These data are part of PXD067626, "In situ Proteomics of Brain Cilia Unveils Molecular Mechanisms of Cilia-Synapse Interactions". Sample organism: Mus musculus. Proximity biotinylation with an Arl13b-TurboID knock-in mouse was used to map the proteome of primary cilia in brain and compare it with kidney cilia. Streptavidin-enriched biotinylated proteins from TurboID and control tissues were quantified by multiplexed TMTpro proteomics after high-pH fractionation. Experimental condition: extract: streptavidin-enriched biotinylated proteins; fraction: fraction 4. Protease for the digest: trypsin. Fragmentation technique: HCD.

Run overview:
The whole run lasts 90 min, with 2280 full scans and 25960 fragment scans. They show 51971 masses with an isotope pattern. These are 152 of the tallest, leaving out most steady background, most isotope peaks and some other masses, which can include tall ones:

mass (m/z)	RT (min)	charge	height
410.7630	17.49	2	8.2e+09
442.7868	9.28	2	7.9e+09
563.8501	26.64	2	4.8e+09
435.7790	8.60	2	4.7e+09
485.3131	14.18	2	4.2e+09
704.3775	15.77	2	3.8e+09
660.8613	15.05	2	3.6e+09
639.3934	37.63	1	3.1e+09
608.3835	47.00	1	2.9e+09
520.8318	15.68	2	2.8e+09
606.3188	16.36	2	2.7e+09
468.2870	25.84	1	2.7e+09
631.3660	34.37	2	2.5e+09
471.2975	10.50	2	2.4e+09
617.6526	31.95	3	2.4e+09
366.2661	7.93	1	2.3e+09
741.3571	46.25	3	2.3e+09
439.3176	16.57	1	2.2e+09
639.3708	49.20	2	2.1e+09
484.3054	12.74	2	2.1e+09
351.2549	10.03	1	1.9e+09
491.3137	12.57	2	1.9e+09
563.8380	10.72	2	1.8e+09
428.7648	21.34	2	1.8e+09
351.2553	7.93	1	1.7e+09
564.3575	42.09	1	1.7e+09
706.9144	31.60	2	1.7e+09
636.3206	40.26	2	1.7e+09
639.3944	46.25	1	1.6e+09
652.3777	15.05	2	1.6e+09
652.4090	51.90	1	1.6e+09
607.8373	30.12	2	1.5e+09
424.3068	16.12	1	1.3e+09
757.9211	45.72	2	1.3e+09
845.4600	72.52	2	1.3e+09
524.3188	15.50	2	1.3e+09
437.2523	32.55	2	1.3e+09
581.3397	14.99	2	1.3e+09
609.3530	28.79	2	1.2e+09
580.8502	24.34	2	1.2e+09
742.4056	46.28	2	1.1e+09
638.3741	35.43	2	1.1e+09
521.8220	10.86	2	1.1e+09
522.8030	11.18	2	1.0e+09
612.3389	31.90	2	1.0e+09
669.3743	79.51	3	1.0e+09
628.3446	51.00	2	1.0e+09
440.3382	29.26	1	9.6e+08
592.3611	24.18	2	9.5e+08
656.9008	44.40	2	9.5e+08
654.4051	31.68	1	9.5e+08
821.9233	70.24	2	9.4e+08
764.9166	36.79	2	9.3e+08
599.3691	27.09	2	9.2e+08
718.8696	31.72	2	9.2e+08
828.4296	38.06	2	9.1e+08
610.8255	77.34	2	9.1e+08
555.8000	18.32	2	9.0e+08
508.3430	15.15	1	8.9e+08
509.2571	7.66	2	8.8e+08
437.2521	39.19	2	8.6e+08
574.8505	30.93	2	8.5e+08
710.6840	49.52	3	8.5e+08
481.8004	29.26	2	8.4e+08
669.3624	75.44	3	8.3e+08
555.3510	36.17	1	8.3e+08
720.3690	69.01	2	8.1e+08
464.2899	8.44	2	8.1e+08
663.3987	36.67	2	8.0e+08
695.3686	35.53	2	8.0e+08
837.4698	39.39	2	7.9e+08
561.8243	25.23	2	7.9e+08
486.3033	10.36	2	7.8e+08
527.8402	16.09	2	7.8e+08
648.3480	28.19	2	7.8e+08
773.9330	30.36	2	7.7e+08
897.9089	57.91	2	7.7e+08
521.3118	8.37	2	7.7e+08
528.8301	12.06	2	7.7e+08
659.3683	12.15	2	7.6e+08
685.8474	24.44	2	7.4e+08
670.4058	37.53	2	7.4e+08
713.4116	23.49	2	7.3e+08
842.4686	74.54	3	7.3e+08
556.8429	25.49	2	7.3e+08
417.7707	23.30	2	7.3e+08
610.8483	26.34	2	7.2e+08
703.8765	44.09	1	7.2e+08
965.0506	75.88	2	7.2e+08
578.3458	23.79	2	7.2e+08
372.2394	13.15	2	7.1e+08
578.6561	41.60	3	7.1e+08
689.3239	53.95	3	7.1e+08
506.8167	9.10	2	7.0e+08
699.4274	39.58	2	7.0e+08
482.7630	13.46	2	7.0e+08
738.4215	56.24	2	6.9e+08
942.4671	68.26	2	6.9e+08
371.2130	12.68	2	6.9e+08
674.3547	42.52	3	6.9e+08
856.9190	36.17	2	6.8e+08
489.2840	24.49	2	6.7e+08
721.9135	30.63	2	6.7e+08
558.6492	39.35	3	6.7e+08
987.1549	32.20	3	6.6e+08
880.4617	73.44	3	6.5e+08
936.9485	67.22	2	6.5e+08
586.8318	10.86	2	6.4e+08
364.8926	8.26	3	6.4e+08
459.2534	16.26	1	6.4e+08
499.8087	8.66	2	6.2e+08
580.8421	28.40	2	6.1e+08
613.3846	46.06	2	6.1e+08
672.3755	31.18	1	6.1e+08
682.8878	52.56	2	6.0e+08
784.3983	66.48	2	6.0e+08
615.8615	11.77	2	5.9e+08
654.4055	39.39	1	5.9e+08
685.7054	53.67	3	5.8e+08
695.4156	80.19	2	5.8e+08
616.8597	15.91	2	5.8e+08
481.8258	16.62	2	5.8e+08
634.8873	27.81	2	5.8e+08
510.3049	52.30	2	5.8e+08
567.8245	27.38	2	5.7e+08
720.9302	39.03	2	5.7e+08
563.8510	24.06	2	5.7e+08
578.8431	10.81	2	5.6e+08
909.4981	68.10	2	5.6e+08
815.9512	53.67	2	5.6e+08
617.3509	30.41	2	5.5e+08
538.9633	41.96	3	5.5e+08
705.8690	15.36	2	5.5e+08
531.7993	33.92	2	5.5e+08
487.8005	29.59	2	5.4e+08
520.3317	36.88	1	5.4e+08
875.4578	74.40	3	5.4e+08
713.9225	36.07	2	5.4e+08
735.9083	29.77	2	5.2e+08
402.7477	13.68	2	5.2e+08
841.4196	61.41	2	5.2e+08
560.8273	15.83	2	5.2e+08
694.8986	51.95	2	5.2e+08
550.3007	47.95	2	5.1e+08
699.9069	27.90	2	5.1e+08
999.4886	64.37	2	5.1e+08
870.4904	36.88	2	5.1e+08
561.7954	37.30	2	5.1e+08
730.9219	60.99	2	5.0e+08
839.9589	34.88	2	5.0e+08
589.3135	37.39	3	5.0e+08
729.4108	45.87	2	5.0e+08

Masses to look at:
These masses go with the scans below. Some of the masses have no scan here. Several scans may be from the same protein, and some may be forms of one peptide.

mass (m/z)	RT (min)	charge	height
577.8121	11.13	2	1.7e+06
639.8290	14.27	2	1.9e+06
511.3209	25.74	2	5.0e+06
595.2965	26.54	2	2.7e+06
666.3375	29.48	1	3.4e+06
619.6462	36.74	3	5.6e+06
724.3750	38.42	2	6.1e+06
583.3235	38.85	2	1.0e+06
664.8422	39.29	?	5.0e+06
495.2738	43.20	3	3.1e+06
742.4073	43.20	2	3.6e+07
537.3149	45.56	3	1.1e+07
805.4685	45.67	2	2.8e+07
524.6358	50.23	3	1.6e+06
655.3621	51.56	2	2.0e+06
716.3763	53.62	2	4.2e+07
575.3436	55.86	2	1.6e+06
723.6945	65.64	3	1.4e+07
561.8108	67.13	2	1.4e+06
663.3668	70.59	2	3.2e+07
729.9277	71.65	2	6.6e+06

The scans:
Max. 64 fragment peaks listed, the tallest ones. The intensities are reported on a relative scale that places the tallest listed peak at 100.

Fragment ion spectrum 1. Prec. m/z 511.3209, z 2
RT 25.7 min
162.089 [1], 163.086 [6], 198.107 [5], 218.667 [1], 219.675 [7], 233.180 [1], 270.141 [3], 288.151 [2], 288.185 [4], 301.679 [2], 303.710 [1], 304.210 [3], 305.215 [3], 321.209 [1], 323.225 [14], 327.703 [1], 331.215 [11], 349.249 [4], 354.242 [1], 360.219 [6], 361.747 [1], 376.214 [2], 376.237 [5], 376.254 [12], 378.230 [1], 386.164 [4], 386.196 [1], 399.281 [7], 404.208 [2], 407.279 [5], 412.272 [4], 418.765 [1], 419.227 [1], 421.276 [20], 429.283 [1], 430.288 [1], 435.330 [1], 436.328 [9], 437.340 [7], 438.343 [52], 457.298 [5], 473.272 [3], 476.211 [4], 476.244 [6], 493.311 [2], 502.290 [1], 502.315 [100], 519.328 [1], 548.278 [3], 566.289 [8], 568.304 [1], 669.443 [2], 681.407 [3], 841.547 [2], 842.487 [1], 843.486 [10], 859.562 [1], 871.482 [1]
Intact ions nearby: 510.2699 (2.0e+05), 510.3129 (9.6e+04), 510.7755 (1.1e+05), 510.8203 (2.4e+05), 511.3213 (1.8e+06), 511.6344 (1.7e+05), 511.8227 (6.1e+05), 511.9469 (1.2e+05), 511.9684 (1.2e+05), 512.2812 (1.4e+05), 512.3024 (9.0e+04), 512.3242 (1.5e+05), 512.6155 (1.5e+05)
What each peak is: none
Proposed peptide: no confident match

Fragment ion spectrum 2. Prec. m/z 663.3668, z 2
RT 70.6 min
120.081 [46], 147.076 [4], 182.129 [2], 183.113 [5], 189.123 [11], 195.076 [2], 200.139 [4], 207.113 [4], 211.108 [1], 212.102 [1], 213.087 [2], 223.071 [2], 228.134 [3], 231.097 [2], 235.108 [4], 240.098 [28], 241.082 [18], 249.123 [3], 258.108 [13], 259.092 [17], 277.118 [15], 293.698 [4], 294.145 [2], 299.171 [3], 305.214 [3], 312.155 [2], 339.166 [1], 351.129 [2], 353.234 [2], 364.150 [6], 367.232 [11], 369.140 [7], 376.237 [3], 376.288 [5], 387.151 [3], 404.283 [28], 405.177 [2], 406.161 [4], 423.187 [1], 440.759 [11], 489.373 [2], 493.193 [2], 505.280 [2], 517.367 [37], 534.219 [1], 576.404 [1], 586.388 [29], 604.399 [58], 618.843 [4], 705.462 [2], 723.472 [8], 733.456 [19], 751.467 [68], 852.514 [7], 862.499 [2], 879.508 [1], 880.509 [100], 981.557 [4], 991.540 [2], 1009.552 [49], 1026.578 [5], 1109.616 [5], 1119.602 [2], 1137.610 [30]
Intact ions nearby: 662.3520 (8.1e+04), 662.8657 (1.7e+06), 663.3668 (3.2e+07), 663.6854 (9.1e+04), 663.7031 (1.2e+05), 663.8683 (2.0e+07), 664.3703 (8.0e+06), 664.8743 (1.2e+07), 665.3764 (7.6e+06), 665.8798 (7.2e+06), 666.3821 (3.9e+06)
What each peak is: 189.123 y2 +VA; 404.283 b1 +(+304.21)-V; 517.367 b2 +I; 604.399 b3 +S; 751.467 b4 +F; 880.509 b5 +E; 1009.552 b6 +E; 1137.610 b7 +Q; 299.171 y3-18; 586.388 b3-18; 733.456 b4-18; 862.499 b5-18; 991.540 b6-18; 1119.602 b7-18; 376.288 a1; 489.373 a2; 576.404 a3; 723.472 a4; 852.514 a5; 981.557 a6; 1109.616 a7; 200.139 internal QV-28; 207.113 internal SF-28; 228.134 internal QV; 231.097 internal EE-28; 235.108 internal SF; 240.098 internal EQ-18; 241.082 internal EE-18; 249.123 internal FE-28; 258.108 internal EQ; 259.092 internal EE; 277.118 internal FE; 364.150 internal SFE; 369.140 internal EEQ-18; 387.151 internal EEQ; 406.161 internal FEE; 493.193 internal SFEE; 534.219 internal FEEQ; 120.081 F immonium; 305.214 whole tag
Proposed peptide: (+304.21)-VISFEEQVA [high, 99%]
Protein: COP9 signalosome complex subunit 4 (Cops4, O88544)

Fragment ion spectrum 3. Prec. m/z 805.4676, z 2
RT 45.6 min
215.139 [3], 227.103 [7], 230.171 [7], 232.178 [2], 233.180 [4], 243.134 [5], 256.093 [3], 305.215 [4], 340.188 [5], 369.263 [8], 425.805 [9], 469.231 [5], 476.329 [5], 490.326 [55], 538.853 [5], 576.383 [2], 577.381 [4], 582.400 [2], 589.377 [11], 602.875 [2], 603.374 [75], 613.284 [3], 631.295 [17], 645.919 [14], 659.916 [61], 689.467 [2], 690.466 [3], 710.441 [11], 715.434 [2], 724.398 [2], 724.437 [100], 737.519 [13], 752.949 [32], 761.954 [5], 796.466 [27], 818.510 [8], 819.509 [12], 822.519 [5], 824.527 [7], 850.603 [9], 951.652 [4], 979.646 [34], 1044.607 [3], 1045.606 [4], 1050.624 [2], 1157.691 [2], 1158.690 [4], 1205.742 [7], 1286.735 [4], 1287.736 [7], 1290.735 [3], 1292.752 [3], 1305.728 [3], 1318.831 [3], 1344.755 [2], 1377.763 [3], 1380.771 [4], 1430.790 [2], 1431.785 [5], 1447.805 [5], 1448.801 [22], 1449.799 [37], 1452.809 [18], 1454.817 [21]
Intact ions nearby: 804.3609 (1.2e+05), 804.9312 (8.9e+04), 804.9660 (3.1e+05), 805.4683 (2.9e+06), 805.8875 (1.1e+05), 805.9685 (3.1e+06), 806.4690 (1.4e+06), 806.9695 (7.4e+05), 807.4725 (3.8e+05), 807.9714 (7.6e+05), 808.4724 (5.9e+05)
What each peak is: 631.295 y6; 737.519 b1 +(+304.21)-K(+304.21); 850.603 b2 +I; 979.646 b3 +E; 538.853 b4(2+) +P; 1205.742 b5 +E; 603.374 b5(2+); 1318.831 b6 +L; 659.916 b6(2+); 724.437 b7(2+) +E; 752.949 b8(2+) +G; 613.284 y6-18; 715.434 b7-18(2+); 951.652 a3; 796.466 p-18(2+); 215.139 internal IE-28; 227.103 internal EP; 243.134 internal IE; 340.188 internal IEP; 469.231 internal IEPE; 305.215 whole tag
Proposed peptide: (+304.21)-K(+304.21)IEPELEGS [high, 99%]
Protein: Glucose-6-phosphate isomerase (Gpi, P06745)

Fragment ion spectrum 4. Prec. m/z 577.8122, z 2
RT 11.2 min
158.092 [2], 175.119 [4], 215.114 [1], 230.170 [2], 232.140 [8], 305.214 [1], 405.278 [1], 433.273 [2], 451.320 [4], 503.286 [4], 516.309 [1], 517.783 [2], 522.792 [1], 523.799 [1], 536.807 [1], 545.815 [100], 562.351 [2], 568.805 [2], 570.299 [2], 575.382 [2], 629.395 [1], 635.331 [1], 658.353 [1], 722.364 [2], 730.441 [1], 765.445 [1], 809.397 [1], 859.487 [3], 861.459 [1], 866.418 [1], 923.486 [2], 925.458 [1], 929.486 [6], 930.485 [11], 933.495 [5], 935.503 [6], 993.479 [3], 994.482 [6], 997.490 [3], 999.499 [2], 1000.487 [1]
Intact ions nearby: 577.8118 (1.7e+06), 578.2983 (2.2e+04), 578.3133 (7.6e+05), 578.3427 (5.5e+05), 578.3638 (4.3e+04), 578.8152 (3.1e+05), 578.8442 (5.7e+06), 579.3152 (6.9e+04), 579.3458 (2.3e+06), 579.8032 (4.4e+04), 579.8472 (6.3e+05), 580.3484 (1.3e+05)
What each peak is: 175.119 y1 +R; 232.140 y2 +G; 433.273 b1 +(+304.21)-Q; 923.486 b5; 158.092 y1-17; 215.114 y2-17; 658.353 y6-64; 516.309 b2-64; 629.395 b3-64; 730.441 b4-64; 859.487 b5-64; 405.278 a1; 545.815 p-64(2+); 568.805 p-18(2+); 305.214 whole tag
Proposed peptide: (+304.21)-QM(+15.99)ITEGR [low, 45%]
Protein: COP9 signalosome complex subunit 4 (Cops4, O88544), if the peptide is right

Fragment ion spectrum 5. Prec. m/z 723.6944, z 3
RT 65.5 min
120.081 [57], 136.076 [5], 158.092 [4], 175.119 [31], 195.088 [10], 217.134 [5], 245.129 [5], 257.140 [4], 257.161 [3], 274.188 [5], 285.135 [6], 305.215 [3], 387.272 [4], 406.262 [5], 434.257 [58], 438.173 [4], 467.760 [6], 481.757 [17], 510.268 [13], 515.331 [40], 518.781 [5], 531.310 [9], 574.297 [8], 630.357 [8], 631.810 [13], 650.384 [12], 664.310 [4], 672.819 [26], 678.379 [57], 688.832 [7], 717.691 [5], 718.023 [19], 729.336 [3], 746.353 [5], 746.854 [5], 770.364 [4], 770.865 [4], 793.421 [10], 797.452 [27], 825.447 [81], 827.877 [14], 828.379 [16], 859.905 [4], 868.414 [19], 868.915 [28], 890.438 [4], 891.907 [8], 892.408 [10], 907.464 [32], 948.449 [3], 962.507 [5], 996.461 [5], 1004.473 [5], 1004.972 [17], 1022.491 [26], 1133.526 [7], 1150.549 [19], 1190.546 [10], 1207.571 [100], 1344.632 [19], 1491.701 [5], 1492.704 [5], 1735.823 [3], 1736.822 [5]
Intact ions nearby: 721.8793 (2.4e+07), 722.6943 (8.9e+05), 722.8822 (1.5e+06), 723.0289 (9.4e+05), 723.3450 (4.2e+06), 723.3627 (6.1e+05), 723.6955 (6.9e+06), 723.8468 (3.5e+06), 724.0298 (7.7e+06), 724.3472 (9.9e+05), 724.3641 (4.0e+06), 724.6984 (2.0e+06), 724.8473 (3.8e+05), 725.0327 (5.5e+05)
What each peak is: 175.119 y1 +R; 274.188 y2 +V; 387.272 y3 +L; 515.331 y4 +Q; 630.357 y5 +D; 793.421 y6 +Y; 907.464 y7 +N; 1022.491 y8 +D; 1150.549 y9 +Q; 1207.571 y10 +G; 1344.632 y11 +H; 672.819 y11(2+); 1491.701 y12 +F; 746.353 y12(2+); 1735.823 y14 +PF; 868.414 y14(2+); 434.257 b1 +(+304.21)-E; 531.310 b2 +P; 678.379 b3 +F; 825.447 b4 +F; 962.507 b5 +H; 481.757 b5(2+); 510.268 b6(2+) +G; 574.297 b7(2+) +Q; 631.810 b8(2+) +D; 688.832 b9(2+) +N; 770.364 b10(2+) +Y; 827.877 b11(2+) +D; 891.907 b12(2+) +Q; 948.449 b13(2+) +L; 158.092 y1-17; 257.161 y2-17; 890.438 y7-17; 1004.473 y8-18; 1133.526 y9-17; 1190.546 y10-17; 664.310 y11-17(2+); 859.905 y14-17(2+); 406.262 a1; 650.384 a3; 797.452 a4; 717.691 p-18(3+); 718.023 p-17(3+); 195.088 internal HG; 217.134 internal PF-28; 245.129 internal PF; 257.140 internal FH-28; 285.135 internal FH; 438.173 internal HGQD; 120.081 F immonium; 136.076 Y immonium; 305.215 whole tag; 746.854 y12(2+) isotope; 770.865 b10(2+) isotope; 828.379 b11(2+) isotope; 868.915 y14(2+) isotope; 892.408 b12(2+) isotope; 1492.704 y12 isotope; 1736.822 y14 isotope
Proposed peptide: (+304.21)-EPFFHGQDNYDQLVR [high, 99%]
Protein: Casein kinase II subunit alpha' (Csnk2a2, O54833)

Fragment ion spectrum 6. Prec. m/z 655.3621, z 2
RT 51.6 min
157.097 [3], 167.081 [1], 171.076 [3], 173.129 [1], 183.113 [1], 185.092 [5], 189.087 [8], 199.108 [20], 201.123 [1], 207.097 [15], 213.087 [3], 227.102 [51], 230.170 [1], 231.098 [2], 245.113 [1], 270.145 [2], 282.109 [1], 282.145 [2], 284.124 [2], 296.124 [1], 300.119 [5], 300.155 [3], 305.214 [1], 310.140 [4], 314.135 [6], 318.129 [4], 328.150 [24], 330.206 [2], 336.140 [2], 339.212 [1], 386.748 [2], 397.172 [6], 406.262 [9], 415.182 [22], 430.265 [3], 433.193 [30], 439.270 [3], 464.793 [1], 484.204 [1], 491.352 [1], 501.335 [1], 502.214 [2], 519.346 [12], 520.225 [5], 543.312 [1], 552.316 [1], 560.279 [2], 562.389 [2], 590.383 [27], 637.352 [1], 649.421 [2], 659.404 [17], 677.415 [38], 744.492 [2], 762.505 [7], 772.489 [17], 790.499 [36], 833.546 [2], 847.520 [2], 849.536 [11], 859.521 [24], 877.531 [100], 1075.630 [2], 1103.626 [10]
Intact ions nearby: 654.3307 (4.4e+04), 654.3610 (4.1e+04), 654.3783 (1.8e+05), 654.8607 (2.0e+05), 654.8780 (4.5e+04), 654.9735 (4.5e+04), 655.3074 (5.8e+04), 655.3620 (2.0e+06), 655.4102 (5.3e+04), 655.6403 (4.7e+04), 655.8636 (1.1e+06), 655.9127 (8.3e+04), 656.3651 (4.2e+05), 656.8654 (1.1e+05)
What each peak is: 207.097 y2 +TS; 336.140 y3 +E; 433.193 y4 +P; 520.225 y5 +S; 406.262 b1 +(+304.21)-T; 519.346 b2 +L; 590.383 b3 +A; 677.415 b4 +S; 790.499 b5 +L; 877.531 b6 +S; 1103.626 b8 +PE; 189.087 y2-18; 318.129 y3-18; 415.182 y4-18; 502.214 y5-18; 501.335 b2-18; 659.404 b4-18; 772.489 b5-18; 859.521 b6-18; 491.352 a2; 562.389 a3; 649.421 a4; 762.505 a5; 849.536 a6; 1075.630 a8; 157.097 internal SP-28; 167.081 internal SP-18; 173.129 internal SL-28; 183.113 internal SL-18; 185.092 internal SP; 199.108 internal PE-28; 201.123 internal SL; 213.087 internal ET-18; 227.102 internal PE; 231.098 internal ET; 296.124 internal SPE-18; 310.140 internal PET-18; 314.135 internal SPE; 328.150 internal PET; 305.214 whole tag
Proposed peptide: (+304.21)-TLASLSPETS [high, 99%]
Protein: Glucose-6-phosphate isomerase (Gpi, P06745)

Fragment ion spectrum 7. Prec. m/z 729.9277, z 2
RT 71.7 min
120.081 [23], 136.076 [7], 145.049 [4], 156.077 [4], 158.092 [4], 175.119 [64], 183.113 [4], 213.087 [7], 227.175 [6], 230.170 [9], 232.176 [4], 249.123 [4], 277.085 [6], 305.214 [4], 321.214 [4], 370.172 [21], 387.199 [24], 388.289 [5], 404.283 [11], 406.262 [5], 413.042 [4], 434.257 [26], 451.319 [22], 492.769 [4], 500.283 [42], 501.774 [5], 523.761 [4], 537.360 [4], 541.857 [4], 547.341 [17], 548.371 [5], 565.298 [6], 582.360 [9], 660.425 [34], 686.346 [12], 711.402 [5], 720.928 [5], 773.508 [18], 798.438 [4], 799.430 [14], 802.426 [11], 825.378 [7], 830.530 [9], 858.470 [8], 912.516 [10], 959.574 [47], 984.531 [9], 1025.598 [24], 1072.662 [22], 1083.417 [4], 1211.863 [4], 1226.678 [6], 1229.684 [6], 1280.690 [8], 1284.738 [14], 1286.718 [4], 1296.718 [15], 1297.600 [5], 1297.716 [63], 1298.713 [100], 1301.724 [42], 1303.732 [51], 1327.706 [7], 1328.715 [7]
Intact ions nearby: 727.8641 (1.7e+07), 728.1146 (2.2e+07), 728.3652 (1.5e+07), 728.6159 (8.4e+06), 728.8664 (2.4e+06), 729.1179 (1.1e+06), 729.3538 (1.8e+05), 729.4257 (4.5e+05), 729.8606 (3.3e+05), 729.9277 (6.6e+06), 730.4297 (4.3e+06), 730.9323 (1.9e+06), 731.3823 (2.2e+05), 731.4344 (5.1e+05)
What each peak is: 175.119 y1 +R; 387.199 y3 +PD; 500.283 y4 +I; 686.346 y6 +GE; 799.430 y7 +L; 912.516 y8 +L; 1025.598 y9 +L; 434.257 b1 +(+304.21)-E; 547.341 b2 +L; 660.425 b3 +L; 773.508 b4 +L; 830.530 b5 +G; 959.574 b6 +E; 1072.662 b7 +I; 1284.738 b9 +PD; 158.092 y1-17; 370.172 y3-17; 406.262 a1; 720.928 p-18(2+); 213.087 internal PD; 227.175 internal LL; 305.214 whole tag
Proposed peptide: (+304.21)-ELLLGEIPDR [high, 99%]
Protein: 26S proteasome non-ATPase regulatory subunit 3 (Psmd3, P14685)

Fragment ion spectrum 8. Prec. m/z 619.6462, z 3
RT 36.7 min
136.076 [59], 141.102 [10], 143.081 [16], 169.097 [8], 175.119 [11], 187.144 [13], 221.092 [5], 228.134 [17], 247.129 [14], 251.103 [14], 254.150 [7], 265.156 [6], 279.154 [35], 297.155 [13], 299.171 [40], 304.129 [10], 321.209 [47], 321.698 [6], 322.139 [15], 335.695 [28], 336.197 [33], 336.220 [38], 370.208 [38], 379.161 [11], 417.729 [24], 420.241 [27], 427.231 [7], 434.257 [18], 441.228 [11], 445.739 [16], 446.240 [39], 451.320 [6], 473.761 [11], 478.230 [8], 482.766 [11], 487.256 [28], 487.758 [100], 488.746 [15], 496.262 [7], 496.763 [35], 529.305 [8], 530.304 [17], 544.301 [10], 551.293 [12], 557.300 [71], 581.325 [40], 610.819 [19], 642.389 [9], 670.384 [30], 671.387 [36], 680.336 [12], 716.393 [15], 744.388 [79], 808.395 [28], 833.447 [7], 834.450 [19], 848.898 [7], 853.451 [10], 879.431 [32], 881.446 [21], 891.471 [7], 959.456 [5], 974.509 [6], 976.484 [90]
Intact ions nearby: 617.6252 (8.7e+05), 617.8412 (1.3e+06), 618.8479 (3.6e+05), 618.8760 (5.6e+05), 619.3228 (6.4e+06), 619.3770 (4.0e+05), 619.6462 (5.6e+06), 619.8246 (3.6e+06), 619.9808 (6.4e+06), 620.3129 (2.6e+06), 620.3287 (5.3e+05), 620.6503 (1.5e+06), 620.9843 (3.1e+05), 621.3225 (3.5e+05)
What each peak is: 175.119 y1 +R; 551.293 y4 +YNV; 680.336 y5 +E; 808.395 y6 +Q; 879.431 y7 +A; 976.484 y8 +P; 488.746 y8(2+); 434.257 b1 +(+304.21)-E; 581.325 b2 +F; 744.388 b3 +Y; 881.446 b4 +H; 441.228 b4(2+); 959.456 y8-17; 716.393 a3; 853.451 a4; 297.155 internal PAQ; 136.076 Y immonium
Proposed peptide: (+304.21)-EFYHPAQEYNVR [high, 99%]
Protein: Casein kinase II subunit alpha' (Csnk2a2, O54833)

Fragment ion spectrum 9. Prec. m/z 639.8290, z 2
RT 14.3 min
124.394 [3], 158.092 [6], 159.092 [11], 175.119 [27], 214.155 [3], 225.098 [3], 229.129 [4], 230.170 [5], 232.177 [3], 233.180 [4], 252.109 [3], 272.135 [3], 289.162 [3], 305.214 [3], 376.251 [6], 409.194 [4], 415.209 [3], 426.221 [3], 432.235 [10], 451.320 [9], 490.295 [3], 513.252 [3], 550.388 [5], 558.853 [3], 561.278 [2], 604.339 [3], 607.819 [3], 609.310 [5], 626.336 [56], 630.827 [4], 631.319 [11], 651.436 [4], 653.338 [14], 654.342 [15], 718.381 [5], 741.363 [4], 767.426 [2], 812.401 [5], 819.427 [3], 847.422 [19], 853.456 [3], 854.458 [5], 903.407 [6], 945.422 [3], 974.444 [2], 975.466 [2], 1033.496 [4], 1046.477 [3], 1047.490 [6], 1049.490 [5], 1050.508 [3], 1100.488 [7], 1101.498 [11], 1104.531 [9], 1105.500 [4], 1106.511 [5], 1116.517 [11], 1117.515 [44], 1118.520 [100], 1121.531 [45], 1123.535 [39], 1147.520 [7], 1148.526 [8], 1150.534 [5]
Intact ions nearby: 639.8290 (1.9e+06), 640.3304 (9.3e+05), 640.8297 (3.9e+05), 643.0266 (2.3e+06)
What each peak is: 175.119 y1 +R; 432.235 y3 +WA; 561.278 y4 +E; 903.407 y7 +NNN; 376.251 b1 +(+304.21)-A; 490.295 b2 +N; 604.339 b3 +N; 718.381 b4 +N; 847.422 b5 +E; 1033.496 b6 +W; 1104.531 b7 +A; 158.092 y1-17; 229.129 y2-17; 415.209 y3-17; 272.135 y4-18(2+); 819.427 a5; 630.827 p-18(2+); 631.319 p-17(2+); 159.092 W immonium; 305.214 whole tag
Proposed peptide: (+304.21)-ANNNEWAR [high, 99%]
Protein: 26S proteasome non-ATPase regulatory subunit 3 (Psmd3, P14685)

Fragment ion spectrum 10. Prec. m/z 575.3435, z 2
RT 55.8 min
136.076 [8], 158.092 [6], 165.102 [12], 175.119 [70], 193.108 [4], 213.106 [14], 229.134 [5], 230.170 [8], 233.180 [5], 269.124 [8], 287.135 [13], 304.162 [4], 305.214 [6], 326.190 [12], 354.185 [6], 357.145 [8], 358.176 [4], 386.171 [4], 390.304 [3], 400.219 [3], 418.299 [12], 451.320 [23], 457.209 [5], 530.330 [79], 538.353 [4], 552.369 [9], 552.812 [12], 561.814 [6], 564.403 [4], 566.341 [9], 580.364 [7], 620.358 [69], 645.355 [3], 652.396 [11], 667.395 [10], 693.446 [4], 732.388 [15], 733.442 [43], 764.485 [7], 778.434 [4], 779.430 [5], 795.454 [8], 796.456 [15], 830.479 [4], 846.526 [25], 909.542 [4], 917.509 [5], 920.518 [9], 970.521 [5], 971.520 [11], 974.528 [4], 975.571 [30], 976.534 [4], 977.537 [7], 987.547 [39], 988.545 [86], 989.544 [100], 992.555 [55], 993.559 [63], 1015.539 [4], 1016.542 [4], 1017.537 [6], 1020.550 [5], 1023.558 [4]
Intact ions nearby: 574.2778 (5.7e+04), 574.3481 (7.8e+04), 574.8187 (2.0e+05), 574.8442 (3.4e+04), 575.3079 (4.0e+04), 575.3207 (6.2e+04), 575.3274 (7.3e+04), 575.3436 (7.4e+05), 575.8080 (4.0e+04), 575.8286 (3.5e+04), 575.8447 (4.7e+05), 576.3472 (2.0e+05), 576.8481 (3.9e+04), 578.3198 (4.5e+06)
What each peak is: 175.119 y1 +R; 304.162 y2 +E; 530.330 y4 +LI; 645.355 y5 +D; 732.388 y6 +S; 418.299 b1 +(+304.21)-I; 620.358 b3 +SD; 733.442 b4 +L; 846.526 b5 +I; 975.571 b6 +E; 158.092 y1-17; 287.135 y2-17; 400.219 y3-17; 390.304 a1; 566.341 p-18(2+); 305.214 whole tag
Proposed peptide: (+304.21)-ISDLIER [high, 99%]
Protein: FK506-binding protein 15 (Fkbp15, Q6P9Q6)

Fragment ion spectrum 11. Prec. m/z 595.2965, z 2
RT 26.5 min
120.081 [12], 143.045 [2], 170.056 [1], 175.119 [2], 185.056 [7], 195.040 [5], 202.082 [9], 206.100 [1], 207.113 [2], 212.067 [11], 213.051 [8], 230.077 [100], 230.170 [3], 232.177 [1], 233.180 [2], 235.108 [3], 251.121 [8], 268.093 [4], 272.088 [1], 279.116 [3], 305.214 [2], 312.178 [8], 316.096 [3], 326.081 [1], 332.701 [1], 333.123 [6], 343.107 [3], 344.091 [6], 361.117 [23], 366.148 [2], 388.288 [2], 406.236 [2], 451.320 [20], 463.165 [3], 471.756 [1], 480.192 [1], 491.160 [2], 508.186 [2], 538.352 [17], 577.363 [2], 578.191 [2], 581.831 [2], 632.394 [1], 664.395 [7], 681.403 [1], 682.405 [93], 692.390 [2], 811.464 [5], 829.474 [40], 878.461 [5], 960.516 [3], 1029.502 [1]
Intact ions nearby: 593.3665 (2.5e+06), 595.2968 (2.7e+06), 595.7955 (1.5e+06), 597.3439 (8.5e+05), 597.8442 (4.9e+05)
What each peak is: 451.320 y1 +K(+304.21); 538.352 y2 +S; 682.405 y4 +SG; 829.474 y5 +F; 960.516 y6 +M; 230.077 b2 +DN; 361.117 b3 +M; 508.186 b4 +F; 577.363 y3-18; 664.395 y4-18; 332.701 y4-18(2+); 811.464 y5-18; 406.236 y5-18(2+); 471.756 y6-18(2+); 212.067 b2-18; 213.051 b2-17; 343.107 b3-18; 344.091 b3-17; 491.160 b4-17; 578.191 b5-17; 202.082 a2; 333.123 a3; 480.192 a4; 207.113 internal FS-28; 235.108 internal FS; 251.121 internal MF-28; 279.116 internal MF; 366.148 internal MFS; 120.081 F immonium; 305.214 whole tag
Proposed peptide: DNMFSGSK(+304.21) [high, 99%]
Protein: Glucose-6-phosphate isomerase (Gpi, P06745)

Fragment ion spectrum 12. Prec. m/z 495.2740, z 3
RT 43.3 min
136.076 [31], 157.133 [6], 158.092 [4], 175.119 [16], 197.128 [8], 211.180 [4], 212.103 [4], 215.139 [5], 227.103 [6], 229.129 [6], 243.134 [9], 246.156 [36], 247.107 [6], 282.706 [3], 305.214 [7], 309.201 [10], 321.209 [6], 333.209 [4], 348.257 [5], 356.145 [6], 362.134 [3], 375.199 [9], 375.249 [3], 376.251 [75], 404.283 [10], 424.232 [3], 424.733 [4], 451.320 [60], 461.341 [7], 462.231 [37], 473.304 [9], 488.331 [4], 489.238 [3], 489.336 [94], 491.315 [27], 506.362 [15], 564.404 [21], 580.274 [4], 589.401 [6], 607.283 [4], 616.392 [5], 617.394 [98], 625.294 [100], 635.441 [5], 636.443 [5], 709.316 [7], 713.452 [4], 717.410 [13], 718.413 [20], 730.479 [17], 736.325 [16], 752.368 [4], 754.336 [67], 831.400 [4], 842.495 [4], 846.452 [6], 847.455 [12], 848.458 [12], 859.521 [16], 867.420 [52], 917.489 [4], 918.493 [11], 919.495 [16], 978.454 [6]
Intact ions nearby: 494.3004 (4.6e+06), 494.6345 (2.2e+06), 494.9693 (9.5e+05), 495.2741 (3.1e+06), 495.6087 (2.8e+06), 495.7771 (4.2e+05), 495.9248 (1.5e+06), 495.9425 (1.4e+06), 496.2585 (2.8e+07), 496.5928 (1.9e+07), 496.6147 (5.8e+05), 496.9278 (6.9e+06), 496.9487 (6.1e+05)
What each peak is: 175.119 y1 +R; 246.156 y2 +A; 375.199 y3 +E; 462.231 y4 +S; 625.294 y5 +Y; 754.336 y6 +E; 867.420 y7 +L; 376.251 b1 +(+304.21)-A; 489.336 b2 +I; 617.394 b3 +Q; 730.479 b4 +L; 859.521 b5 +E; 158.092 y1-17; 229.129 y2-17; 607.283 y5-18; 736.325 y6-18; 978.454 y8-17; 489.238 y8-18(2+); 713.452 b4-17; 842.495 b5-17; 348.257 a1; 461.341 a2; 589.401 a3; 215.139 internal LE-28; 243.134 internal LE; 136.076 Y immonium; 305.214 whole tag
Proposed peptide: (+304.21)-AIQLEYSEAR [high, 99%]
Protein: 26S proteasome non-ATPase regulatory subunit 3 (Psmd3, P14685)
Further peaks fit a co-eluting peptide: (+304.21)-VSPEEAIK(+304.21) [z=3] - 451.320 y1; 491.315 b2; 564.404 y2; 635.441 y3; 717.410 b4; 846.452 b5; 917.489 b6

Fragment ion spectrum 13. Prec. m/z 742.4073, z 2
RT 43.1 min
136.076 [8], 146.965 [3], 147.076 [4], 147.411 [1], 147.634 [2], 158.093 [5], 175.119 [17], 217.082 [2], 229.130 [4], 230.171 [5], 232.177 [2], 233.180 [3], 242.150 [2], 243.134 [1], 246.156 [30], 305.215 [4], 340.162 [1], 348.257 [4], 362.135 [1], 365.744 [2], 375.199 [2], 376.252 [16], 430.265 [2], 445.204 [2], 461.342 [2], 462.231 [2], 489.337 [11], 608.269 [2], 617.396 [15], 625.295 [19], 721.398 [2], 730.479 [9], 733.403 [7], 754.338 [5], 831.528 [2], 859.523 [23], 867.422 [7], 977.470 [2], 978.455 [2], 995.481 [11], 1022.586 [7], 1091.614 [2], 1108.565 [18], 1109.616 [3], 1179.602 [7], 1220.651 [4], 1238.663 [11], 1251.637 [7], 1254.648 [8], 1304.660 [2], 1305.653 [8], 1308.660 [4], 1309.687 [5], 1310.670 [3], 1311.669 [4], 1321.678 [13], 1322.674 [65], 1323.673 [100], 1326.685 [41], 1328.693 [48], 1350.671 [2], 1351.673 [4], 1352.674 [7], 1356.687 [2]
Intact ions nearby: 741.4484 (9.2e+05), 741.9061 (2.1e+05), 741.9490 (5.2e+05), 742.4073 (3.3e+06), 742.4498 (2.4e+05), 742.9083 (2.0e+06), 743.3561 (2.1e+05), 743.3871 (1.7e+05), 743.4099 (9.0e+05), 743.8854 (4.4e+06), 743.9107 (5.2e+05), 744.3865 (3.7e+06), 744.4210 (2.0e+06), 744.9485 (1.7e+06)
Same neutral mass as scan 12, at another charge and at about the same time. The peaks in common include that scan's b5, y1, y2, y3, y4, y5, y6 and y7.
What each peak is: 175.119 y1 +R; 246.156 y2 +A; 375.199 y3 +E; 462.231 y4 +S; 625.295 y5 +Y; 754.338 y6 +E; 867.422 y7 +L; 995.481 y8 +Q; 1108.565 y9 +I; 376.252 b1 +(+304.21)-A; 489.337 b2 +I; 617.396 b3 +Q; 730.479 b4 +L; 859.523 b5 +E; 1022.586 b6 +Y; 1109.616 b7 +S; 1238.663 b8 +E; 1309.687 b9 +A; 158.093 y1-17; 229.130 y2-17; 445.204 y4-17; 608.269 y5-17; 977.470 y8-18; 978.455 y8-17; 1091.614 b7-18; 1220.651 b8-18; 348.257 a1; 461.342 a2; 831.528 a5; 733.403 p-18(2+); 217.082 internal SE; 242.150 internal IQ; 243.134 internal LE; 136.076 Y immonium; 305.215 whole tag
Proposed peptide: (+304.21)-AIQLEYSEAR [high, 99%]
Protein: 26S proteasome non-ATPase regulatory subunit 3 (Psmd3, P14685)

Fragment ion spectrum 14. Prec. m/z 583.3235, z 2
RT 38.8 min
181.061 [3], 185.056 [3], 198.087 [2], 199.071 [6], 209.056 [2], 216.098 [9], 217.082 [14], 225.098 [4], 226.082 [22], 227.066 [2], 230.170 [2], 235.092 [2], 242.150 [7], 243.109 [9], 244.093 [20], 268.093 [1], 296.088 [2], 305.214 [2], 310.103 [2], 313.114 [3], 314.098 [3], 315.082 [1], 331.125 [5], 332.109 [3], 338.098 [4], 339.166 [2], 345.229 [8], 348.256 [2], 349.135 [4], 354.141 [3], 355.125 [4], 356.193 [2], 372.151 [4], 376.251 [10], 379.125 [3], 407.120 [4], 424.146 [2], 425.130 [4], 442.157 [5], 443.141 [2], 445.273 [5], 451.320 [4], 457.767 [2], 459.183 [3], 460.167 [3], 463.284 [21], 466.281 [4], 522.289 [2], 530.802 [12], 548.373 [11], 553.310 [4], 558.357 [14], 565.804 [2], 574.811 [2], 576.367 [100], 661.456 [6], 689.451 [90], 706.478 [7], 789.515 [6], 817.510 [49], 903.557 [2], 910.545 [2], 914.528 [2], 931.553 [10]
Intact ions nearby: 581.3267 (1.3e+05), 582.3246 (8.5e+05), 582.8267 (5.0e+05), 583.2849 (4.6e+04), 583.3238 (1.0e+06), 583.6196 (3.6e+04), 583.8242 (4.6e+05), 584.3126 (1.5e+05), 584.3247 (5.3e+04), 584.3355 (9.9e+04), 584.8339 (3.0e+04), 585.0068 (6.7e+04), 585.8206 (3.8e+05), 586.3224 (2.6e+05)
What each peak is: 235.092 y2 +ES; 349.135 y3 +N; 376.251 b1 +(+304.21)-A; 463.284 b2 +S; 576.367 b3 +L; 689.451 b4 +L; 817.510 b5 +Q; 931.553 b6 +N; 217.082 y2-18; 331.125 y3-18; 332.109 y3-17; 459.183 y4-18; 460.167 y4-17; 445.273 b2-18; 558.357 b3-18; 914.528 b6-17; 348.256 a1; 548.373 a3; 661.456 a4; 789.515 a5; 903.557 a6; 574.811 p-17(2+); 216.098 internal NE-28; 226.082 internal NE-18; 242.150 internal LQ; 243.109 internal QN; 244.093 internal NE; 354.141 internal QNE-18; 356.193 internal LQN; 372.151 internal QNE; 305.214 whole tag
Proposed peptide: (+304.21)-ASLLQNES [high, 99%]
Protein: COP9 signalosome complex subunit 4 (Cops4, O88544)

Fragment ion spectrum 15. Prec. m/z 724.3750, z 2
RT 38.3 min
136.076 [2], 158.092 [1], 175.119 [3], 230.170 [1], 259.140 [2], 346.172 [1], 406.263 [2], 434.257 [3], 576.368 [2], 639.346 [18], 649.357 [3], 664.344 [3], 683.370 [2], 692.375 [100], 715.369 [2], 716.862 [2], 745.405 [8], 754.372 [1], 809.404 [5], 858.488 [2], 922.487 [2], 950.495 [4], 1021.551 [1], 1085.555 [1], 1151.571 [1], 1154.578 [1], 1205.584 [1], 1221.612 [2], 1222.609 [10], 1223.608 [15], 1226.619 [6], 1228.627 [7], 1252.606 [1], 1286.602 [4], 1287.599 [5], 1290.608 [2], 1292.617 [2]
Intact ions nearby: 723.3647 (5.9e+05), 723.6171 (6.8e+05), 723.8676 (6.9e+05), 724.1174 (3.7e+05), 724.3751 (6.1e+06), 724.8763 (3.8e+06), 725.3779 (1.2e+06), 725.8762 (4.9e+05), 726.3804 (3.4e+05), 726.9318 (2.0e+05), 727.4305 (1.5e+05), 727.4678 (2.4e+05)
What each peak is: 175.119 y1 +R; 639.346 y5; 754.372 y6 +D; 434.257 b1 +(+304.21)-E; 809.404 b4 +M(+15.99)ID; 922.487 b5 +I; 1085.555 b6 +Y; 158.092 y1-17; 259.140 y2-17; 346.172 y3-17; 950.495 y8-64; 745.405 b4-64; 858.488 b5-64; 1021.551 b6-64; 1154.578 b7-18; 406.263 a1; 692.375 p-64(2+); 715.369 p-18(2+); 136.076 Y immonium
Proposed peptide: (+304.21)-EM(+15.99)IDIYSTR [high, 99%]
Protein: 26S proteasome non-ATPase regulatory subunit 3 (Psmd3, P14685)

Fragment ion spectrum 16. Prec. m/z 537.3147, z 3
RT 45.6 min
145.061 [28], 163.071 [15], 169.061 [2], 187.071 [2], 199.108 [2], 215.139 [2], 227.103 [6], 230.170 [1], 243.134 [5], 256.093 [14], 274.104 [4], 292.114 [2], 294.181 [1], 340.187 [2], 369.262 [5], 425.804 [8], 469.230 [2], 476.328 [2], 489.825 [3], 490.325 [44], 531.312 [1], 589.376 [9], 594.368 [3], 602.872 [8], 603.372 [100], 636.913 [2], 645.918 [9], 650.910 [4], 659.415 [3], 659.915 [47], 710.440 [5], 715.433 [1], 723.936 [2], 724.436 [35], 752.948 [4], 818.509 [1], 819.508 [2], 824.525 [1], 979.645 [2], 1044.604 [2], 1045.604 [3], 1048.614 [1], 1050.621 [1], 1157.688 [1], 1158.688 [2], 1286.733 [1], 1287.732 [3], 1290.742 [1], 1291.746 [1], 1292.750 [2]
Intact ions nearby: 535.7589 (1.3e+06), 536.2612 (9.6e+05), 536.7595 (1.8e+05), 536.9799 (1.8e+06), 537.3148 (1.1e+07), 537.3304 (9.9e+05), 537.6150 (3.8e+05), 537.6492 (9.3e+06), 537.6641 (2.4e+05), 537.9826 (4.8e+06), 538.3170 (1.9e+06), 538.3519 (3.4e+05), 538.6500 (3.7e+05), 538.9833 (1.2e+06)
The same neutral mass as scan 3, in a different charge state and at about the same time. Shared peaks include that scan's b3, b5(2+), b6(2+), b7(2+) and b8(2+).
What each peak is: 163.071 y2 +GS; 292.114 y3 +E; 369.262 b1(2+) +(+304.21)-K(+304.21); 425.804 b2(2+) +I; 979.645 b3 +E; 490.325 b3(2+); 603.372 b5(2+) +PE; 659.915 b6(2+) +L; 724.436 b7(2+) +E; 752.948 b8(2+) +G; 145.061 y2-18; 274.104 y3-18; 594.368 b5-18(2+); 650.910 b6-18(2+); 715.433 b7-18(2+); 531.312 p-18(3+); 169.061 internal EG-18; 187.071 internal EG; 199.108 internal EP-28; 215.139 internal IE-28; 227.103 internal EP; 243.134 internal IE; 340.187 internal IEP; 469.230 internal IEPE
Proposed peptide: (+304.21)-K(+304.21)IEPELEGS [high, 99%]
Protein: Glucose-6-phosphate isomerase (Gpi, P06745)

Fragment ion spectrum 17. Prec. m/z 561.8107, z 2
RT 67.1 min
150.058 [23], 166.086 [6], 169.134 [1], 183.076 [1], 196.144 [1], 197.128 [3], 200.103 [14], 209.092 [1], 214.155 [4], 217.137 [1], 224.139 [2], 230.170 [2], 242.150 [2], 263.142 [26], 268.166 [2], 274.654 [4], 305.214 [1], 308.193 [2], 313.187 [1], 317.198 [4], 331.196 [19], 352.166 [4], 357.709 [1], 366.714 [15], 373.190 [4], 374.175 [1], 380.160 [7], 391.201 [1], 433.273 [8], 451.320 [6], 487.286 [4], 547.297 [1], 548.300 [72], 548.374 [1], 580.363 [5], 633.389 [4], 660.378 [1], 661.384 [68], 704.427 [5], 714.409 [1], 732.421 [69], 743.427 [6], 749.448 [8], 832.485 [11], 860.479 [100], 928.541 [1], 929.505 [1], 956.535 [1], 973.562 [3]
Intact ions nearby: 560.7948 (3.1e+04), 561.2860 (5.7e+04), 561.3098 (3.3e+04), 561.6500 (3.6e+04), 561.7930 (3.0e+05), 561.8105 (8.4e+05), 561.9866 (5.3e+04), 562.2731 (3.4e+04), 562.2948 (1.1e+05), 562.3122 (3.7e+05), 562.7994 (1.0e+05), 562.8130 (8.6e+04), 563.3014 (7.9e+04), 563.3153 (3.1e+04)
What each peak is: 150.058 y1 +M; 263.142 y2 +L; 391.201 y3 +Q; 433.273 b1 +(+304.21)-Q; 548.300 b2 +D; 661.384 b3 +L; 732.421 b4 +A; 860.479 b5 +Q; 973.562 b6 +L; 373.190 y3-18; 374.175 y3-17; 714.409 b4-18; 956.535 b6-17; 633.389 a3; 704.427 a4; 832.485 a5; 200.103 internal AQ; 214.155 internal QL-28; 242.150 internal QL; 313.187 internal LAQ; 305.214 whole tag
Proposed peptide: (+304.21)-QDLAQLM [high, 99%]
Protein: COP9 signalosome complex subunit 4 (Cops4, O88544)

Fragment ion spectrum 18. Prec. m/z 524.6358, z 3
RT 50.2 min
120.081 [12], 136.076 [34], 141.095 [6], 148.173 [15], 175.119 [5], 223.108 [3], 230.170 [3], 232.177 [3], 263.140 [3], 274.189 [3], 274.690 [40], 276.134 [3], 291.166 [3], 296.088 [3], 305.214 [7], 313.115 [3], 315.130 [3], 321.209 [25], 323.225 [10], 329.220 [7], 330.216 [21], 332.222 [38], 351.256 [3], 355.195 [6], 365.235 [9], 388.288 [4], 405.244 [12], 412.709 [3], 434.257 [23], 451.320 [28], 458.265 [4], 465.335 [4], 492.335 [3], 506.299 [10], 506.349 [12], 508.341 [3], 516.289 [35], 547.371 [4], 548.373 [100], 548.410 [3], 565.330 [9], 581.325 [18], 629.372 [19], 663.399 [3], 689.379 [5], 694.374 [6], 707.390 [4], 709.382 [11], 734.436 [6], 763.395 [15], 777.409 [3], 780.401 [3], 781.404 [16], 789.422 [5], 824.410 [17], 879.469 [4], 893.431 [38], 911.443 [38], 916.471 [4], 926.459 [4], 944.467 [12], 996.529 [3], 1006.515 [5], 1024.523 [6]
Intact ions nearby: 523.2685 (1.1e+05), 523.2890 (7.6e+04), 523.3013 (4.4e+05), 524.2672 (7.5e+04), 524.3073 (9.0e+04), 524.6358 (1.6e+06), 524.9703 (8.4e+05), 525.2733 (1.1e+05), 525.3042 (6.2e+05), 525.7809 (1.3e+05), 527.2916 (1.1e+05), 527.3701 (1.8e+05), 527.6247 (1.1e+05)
What each peak is: 451.320 y1 +K(+304.21); 548.373 y2 +P; 274.690 y2(2+); 434.257 b1 +(+304.21)-E; 581.325 b2 +F; 709.382 b3 +Q; 824.410 b4 +D; 911.443 b5 +S; 1024.523 b6 +I; 893.431 b5-18; 1006.515 b6-18; 996.529 a6; 276.134 internal FQ; 120.081 F immonium; 305.214 whole tag
Proposed peptide: (+304.21)-EFQDSIPK(+304.21) [high, 99%]
Protein: Gamma-tubulin complex component 3 (Tubgcp3, P58854)

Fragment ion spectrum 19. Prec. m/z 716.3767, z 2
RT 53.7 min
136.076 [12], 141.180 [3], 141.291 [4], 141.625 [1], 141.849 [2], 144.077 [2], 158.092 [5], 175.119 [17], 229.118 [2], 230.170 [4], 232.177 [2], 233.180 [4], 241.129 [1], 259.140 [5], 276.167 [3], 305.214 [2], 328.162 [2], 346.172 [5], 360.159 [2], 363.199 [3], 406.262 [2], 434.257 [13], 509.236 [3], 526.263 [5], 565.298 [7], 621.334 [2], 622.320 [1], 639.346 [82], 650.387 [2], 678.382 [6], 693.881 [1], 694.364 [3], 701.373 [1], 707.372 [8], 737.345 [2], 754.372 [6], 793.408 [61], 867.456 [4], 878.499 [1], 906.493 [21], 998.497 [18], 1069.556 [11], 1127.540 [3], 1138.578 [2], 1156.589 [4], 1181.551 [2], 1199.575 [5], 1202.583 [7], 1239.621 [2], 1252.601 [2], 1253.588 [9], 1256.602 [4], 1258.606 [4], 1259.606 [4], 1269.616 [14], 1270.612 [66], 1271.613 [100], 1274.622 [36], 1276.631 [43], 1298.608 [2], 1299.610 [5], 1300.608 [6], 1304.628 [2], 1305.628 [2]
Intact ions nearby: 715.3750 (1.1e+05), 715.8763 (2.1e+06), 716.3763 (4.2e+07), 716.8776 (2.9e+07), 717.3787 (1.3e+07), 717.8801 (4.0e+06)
Against scan 15, the neutral mass is about 16.00 Da lighter. Shared peaks include that scan's b1, y1, y5 and y6. Shifted by that mass: that scan's b4 to 793.408, b5 to 906.493, b6 to 1069.556.
What each peak is: 175.119 y1 +R; 276.167 y2 +T; 363.199 y3 +S; 526.263 y4 +Y; 639.346 y5 +I; 754.372 y6 +D; 867.456 y7 +I; 998.497 y8 +M; 434.257 b1 +(+304.21)-E; 565.298 b2 +M; 678.382 b3 +I; 793.408 b4 +D; 906.493 b5 +I; 1069.556 b6 +Y; 1156.589 b7 +S; 158.092 y1-17; 259.140 y2-17; 346.172 y3-17; 509.236 y4-17; 621.334 y5-18; 622.320 y5-17; 737.345 y6-17; 1138.578 b7-18; 1239.621 b8-18; 406.262 a1; 650.387 a3; 878.499 a5; 707.372 p-18(2+); 229.118 internal ID; 360.159 internal MID; 136.076 Y immonium; 305.214 whole tag
Proposed peptide: (+304.21)-EMIDIYSTR [high, 99%]
Protein: 26S proteasome non-ATPase regulatory subunit 3 (Psmd3, P14685)

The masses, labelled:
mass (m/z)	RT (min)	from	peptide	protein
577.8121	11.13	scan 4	(+304.21)-QM(+15.99)ITEGR (only a guess)	Cops4, if the peptide is right
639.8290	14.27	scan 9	(+304.21)-ANNNEWAR	Psmd3
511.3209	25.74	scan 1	unlabelled	-
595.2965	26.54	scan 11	DNMFSGSK(+304.21)	Gpi
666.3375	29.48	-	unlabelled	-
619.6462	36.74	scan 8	(+304.21)-EFYHPAQEYNVR	Csnk2a2
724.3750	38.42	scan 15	(+304.21)-EM(+15.99)IDIYSTR	Psmd3
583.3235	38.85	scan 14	(+304.21)-ASLLQNES	Cops4
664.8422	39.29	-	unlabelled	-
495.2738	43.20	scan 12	(+304.21)-AIQLEYSEAR	Psmd3
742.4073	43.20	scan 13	(+304.21)-AIQLEYSEAR	Psmd3
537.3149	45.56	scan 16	(+304.21)-K(+304.21)IEPELEGS	Gpi
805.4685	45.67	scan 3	(+304.21)-K(+304.21)IEPELEGS	Gpi
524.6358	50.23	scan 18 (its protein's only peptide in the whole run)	(+304.21)-EFQDSIPK(+304.21)	Tubgcp3 (rests on one peptide)
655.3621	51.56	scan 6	(+304.21)-TLASLSPETS	Gpi
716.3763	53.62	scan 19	(+304.21)-EMIDIYSTR	Psmd3
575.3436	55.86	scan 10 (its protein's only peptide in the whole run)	(+304.21)-ISDLIER	Fkbp15 (rests on one peptide)
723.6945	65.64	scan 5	(+304.21)-EPFFHGQDNYDQLVR	Csnk2a2
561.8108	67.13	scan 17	(+304.21)-QDLAQLM	Cops4
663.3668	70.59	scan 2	(+304.21)-VISFEEQVA	Cops4
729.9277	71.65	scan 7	(+304.21)-ELLLGEIPDR	Psmd3

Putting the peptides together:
- Scans 2, 14 and 17: 3 peptides of COP9 signalosome complex subunit 4 (Cops4, O88544). These scans cover residues 7-13, 96-104 and 171-178 of its 406 residues. Scan 4 may belong here too.
- Scans 3, 6, 11 and 16: 3 peptides of Glucose-6-phosphate isomerase (Gpi, P06745). These scans cover residues 82-89, 195-204 and 524-532 of its 558 residues.
- Scans 5 and 8: 2 peptides of Casein kinase II subunit alpha' (Csnk2a2, O54833). These scans cover residues 181-192 and 231-245 of its 350 residues.
- Scans 7, 9, 12, 13, 15 and 19: 4 peptides of 26S proteasome non-ATPase regulatory subunit 3 (Psmd3, P14685). These scans cover residues 276-283, 293-302, 332-341 and 458-466 of its 530 residues.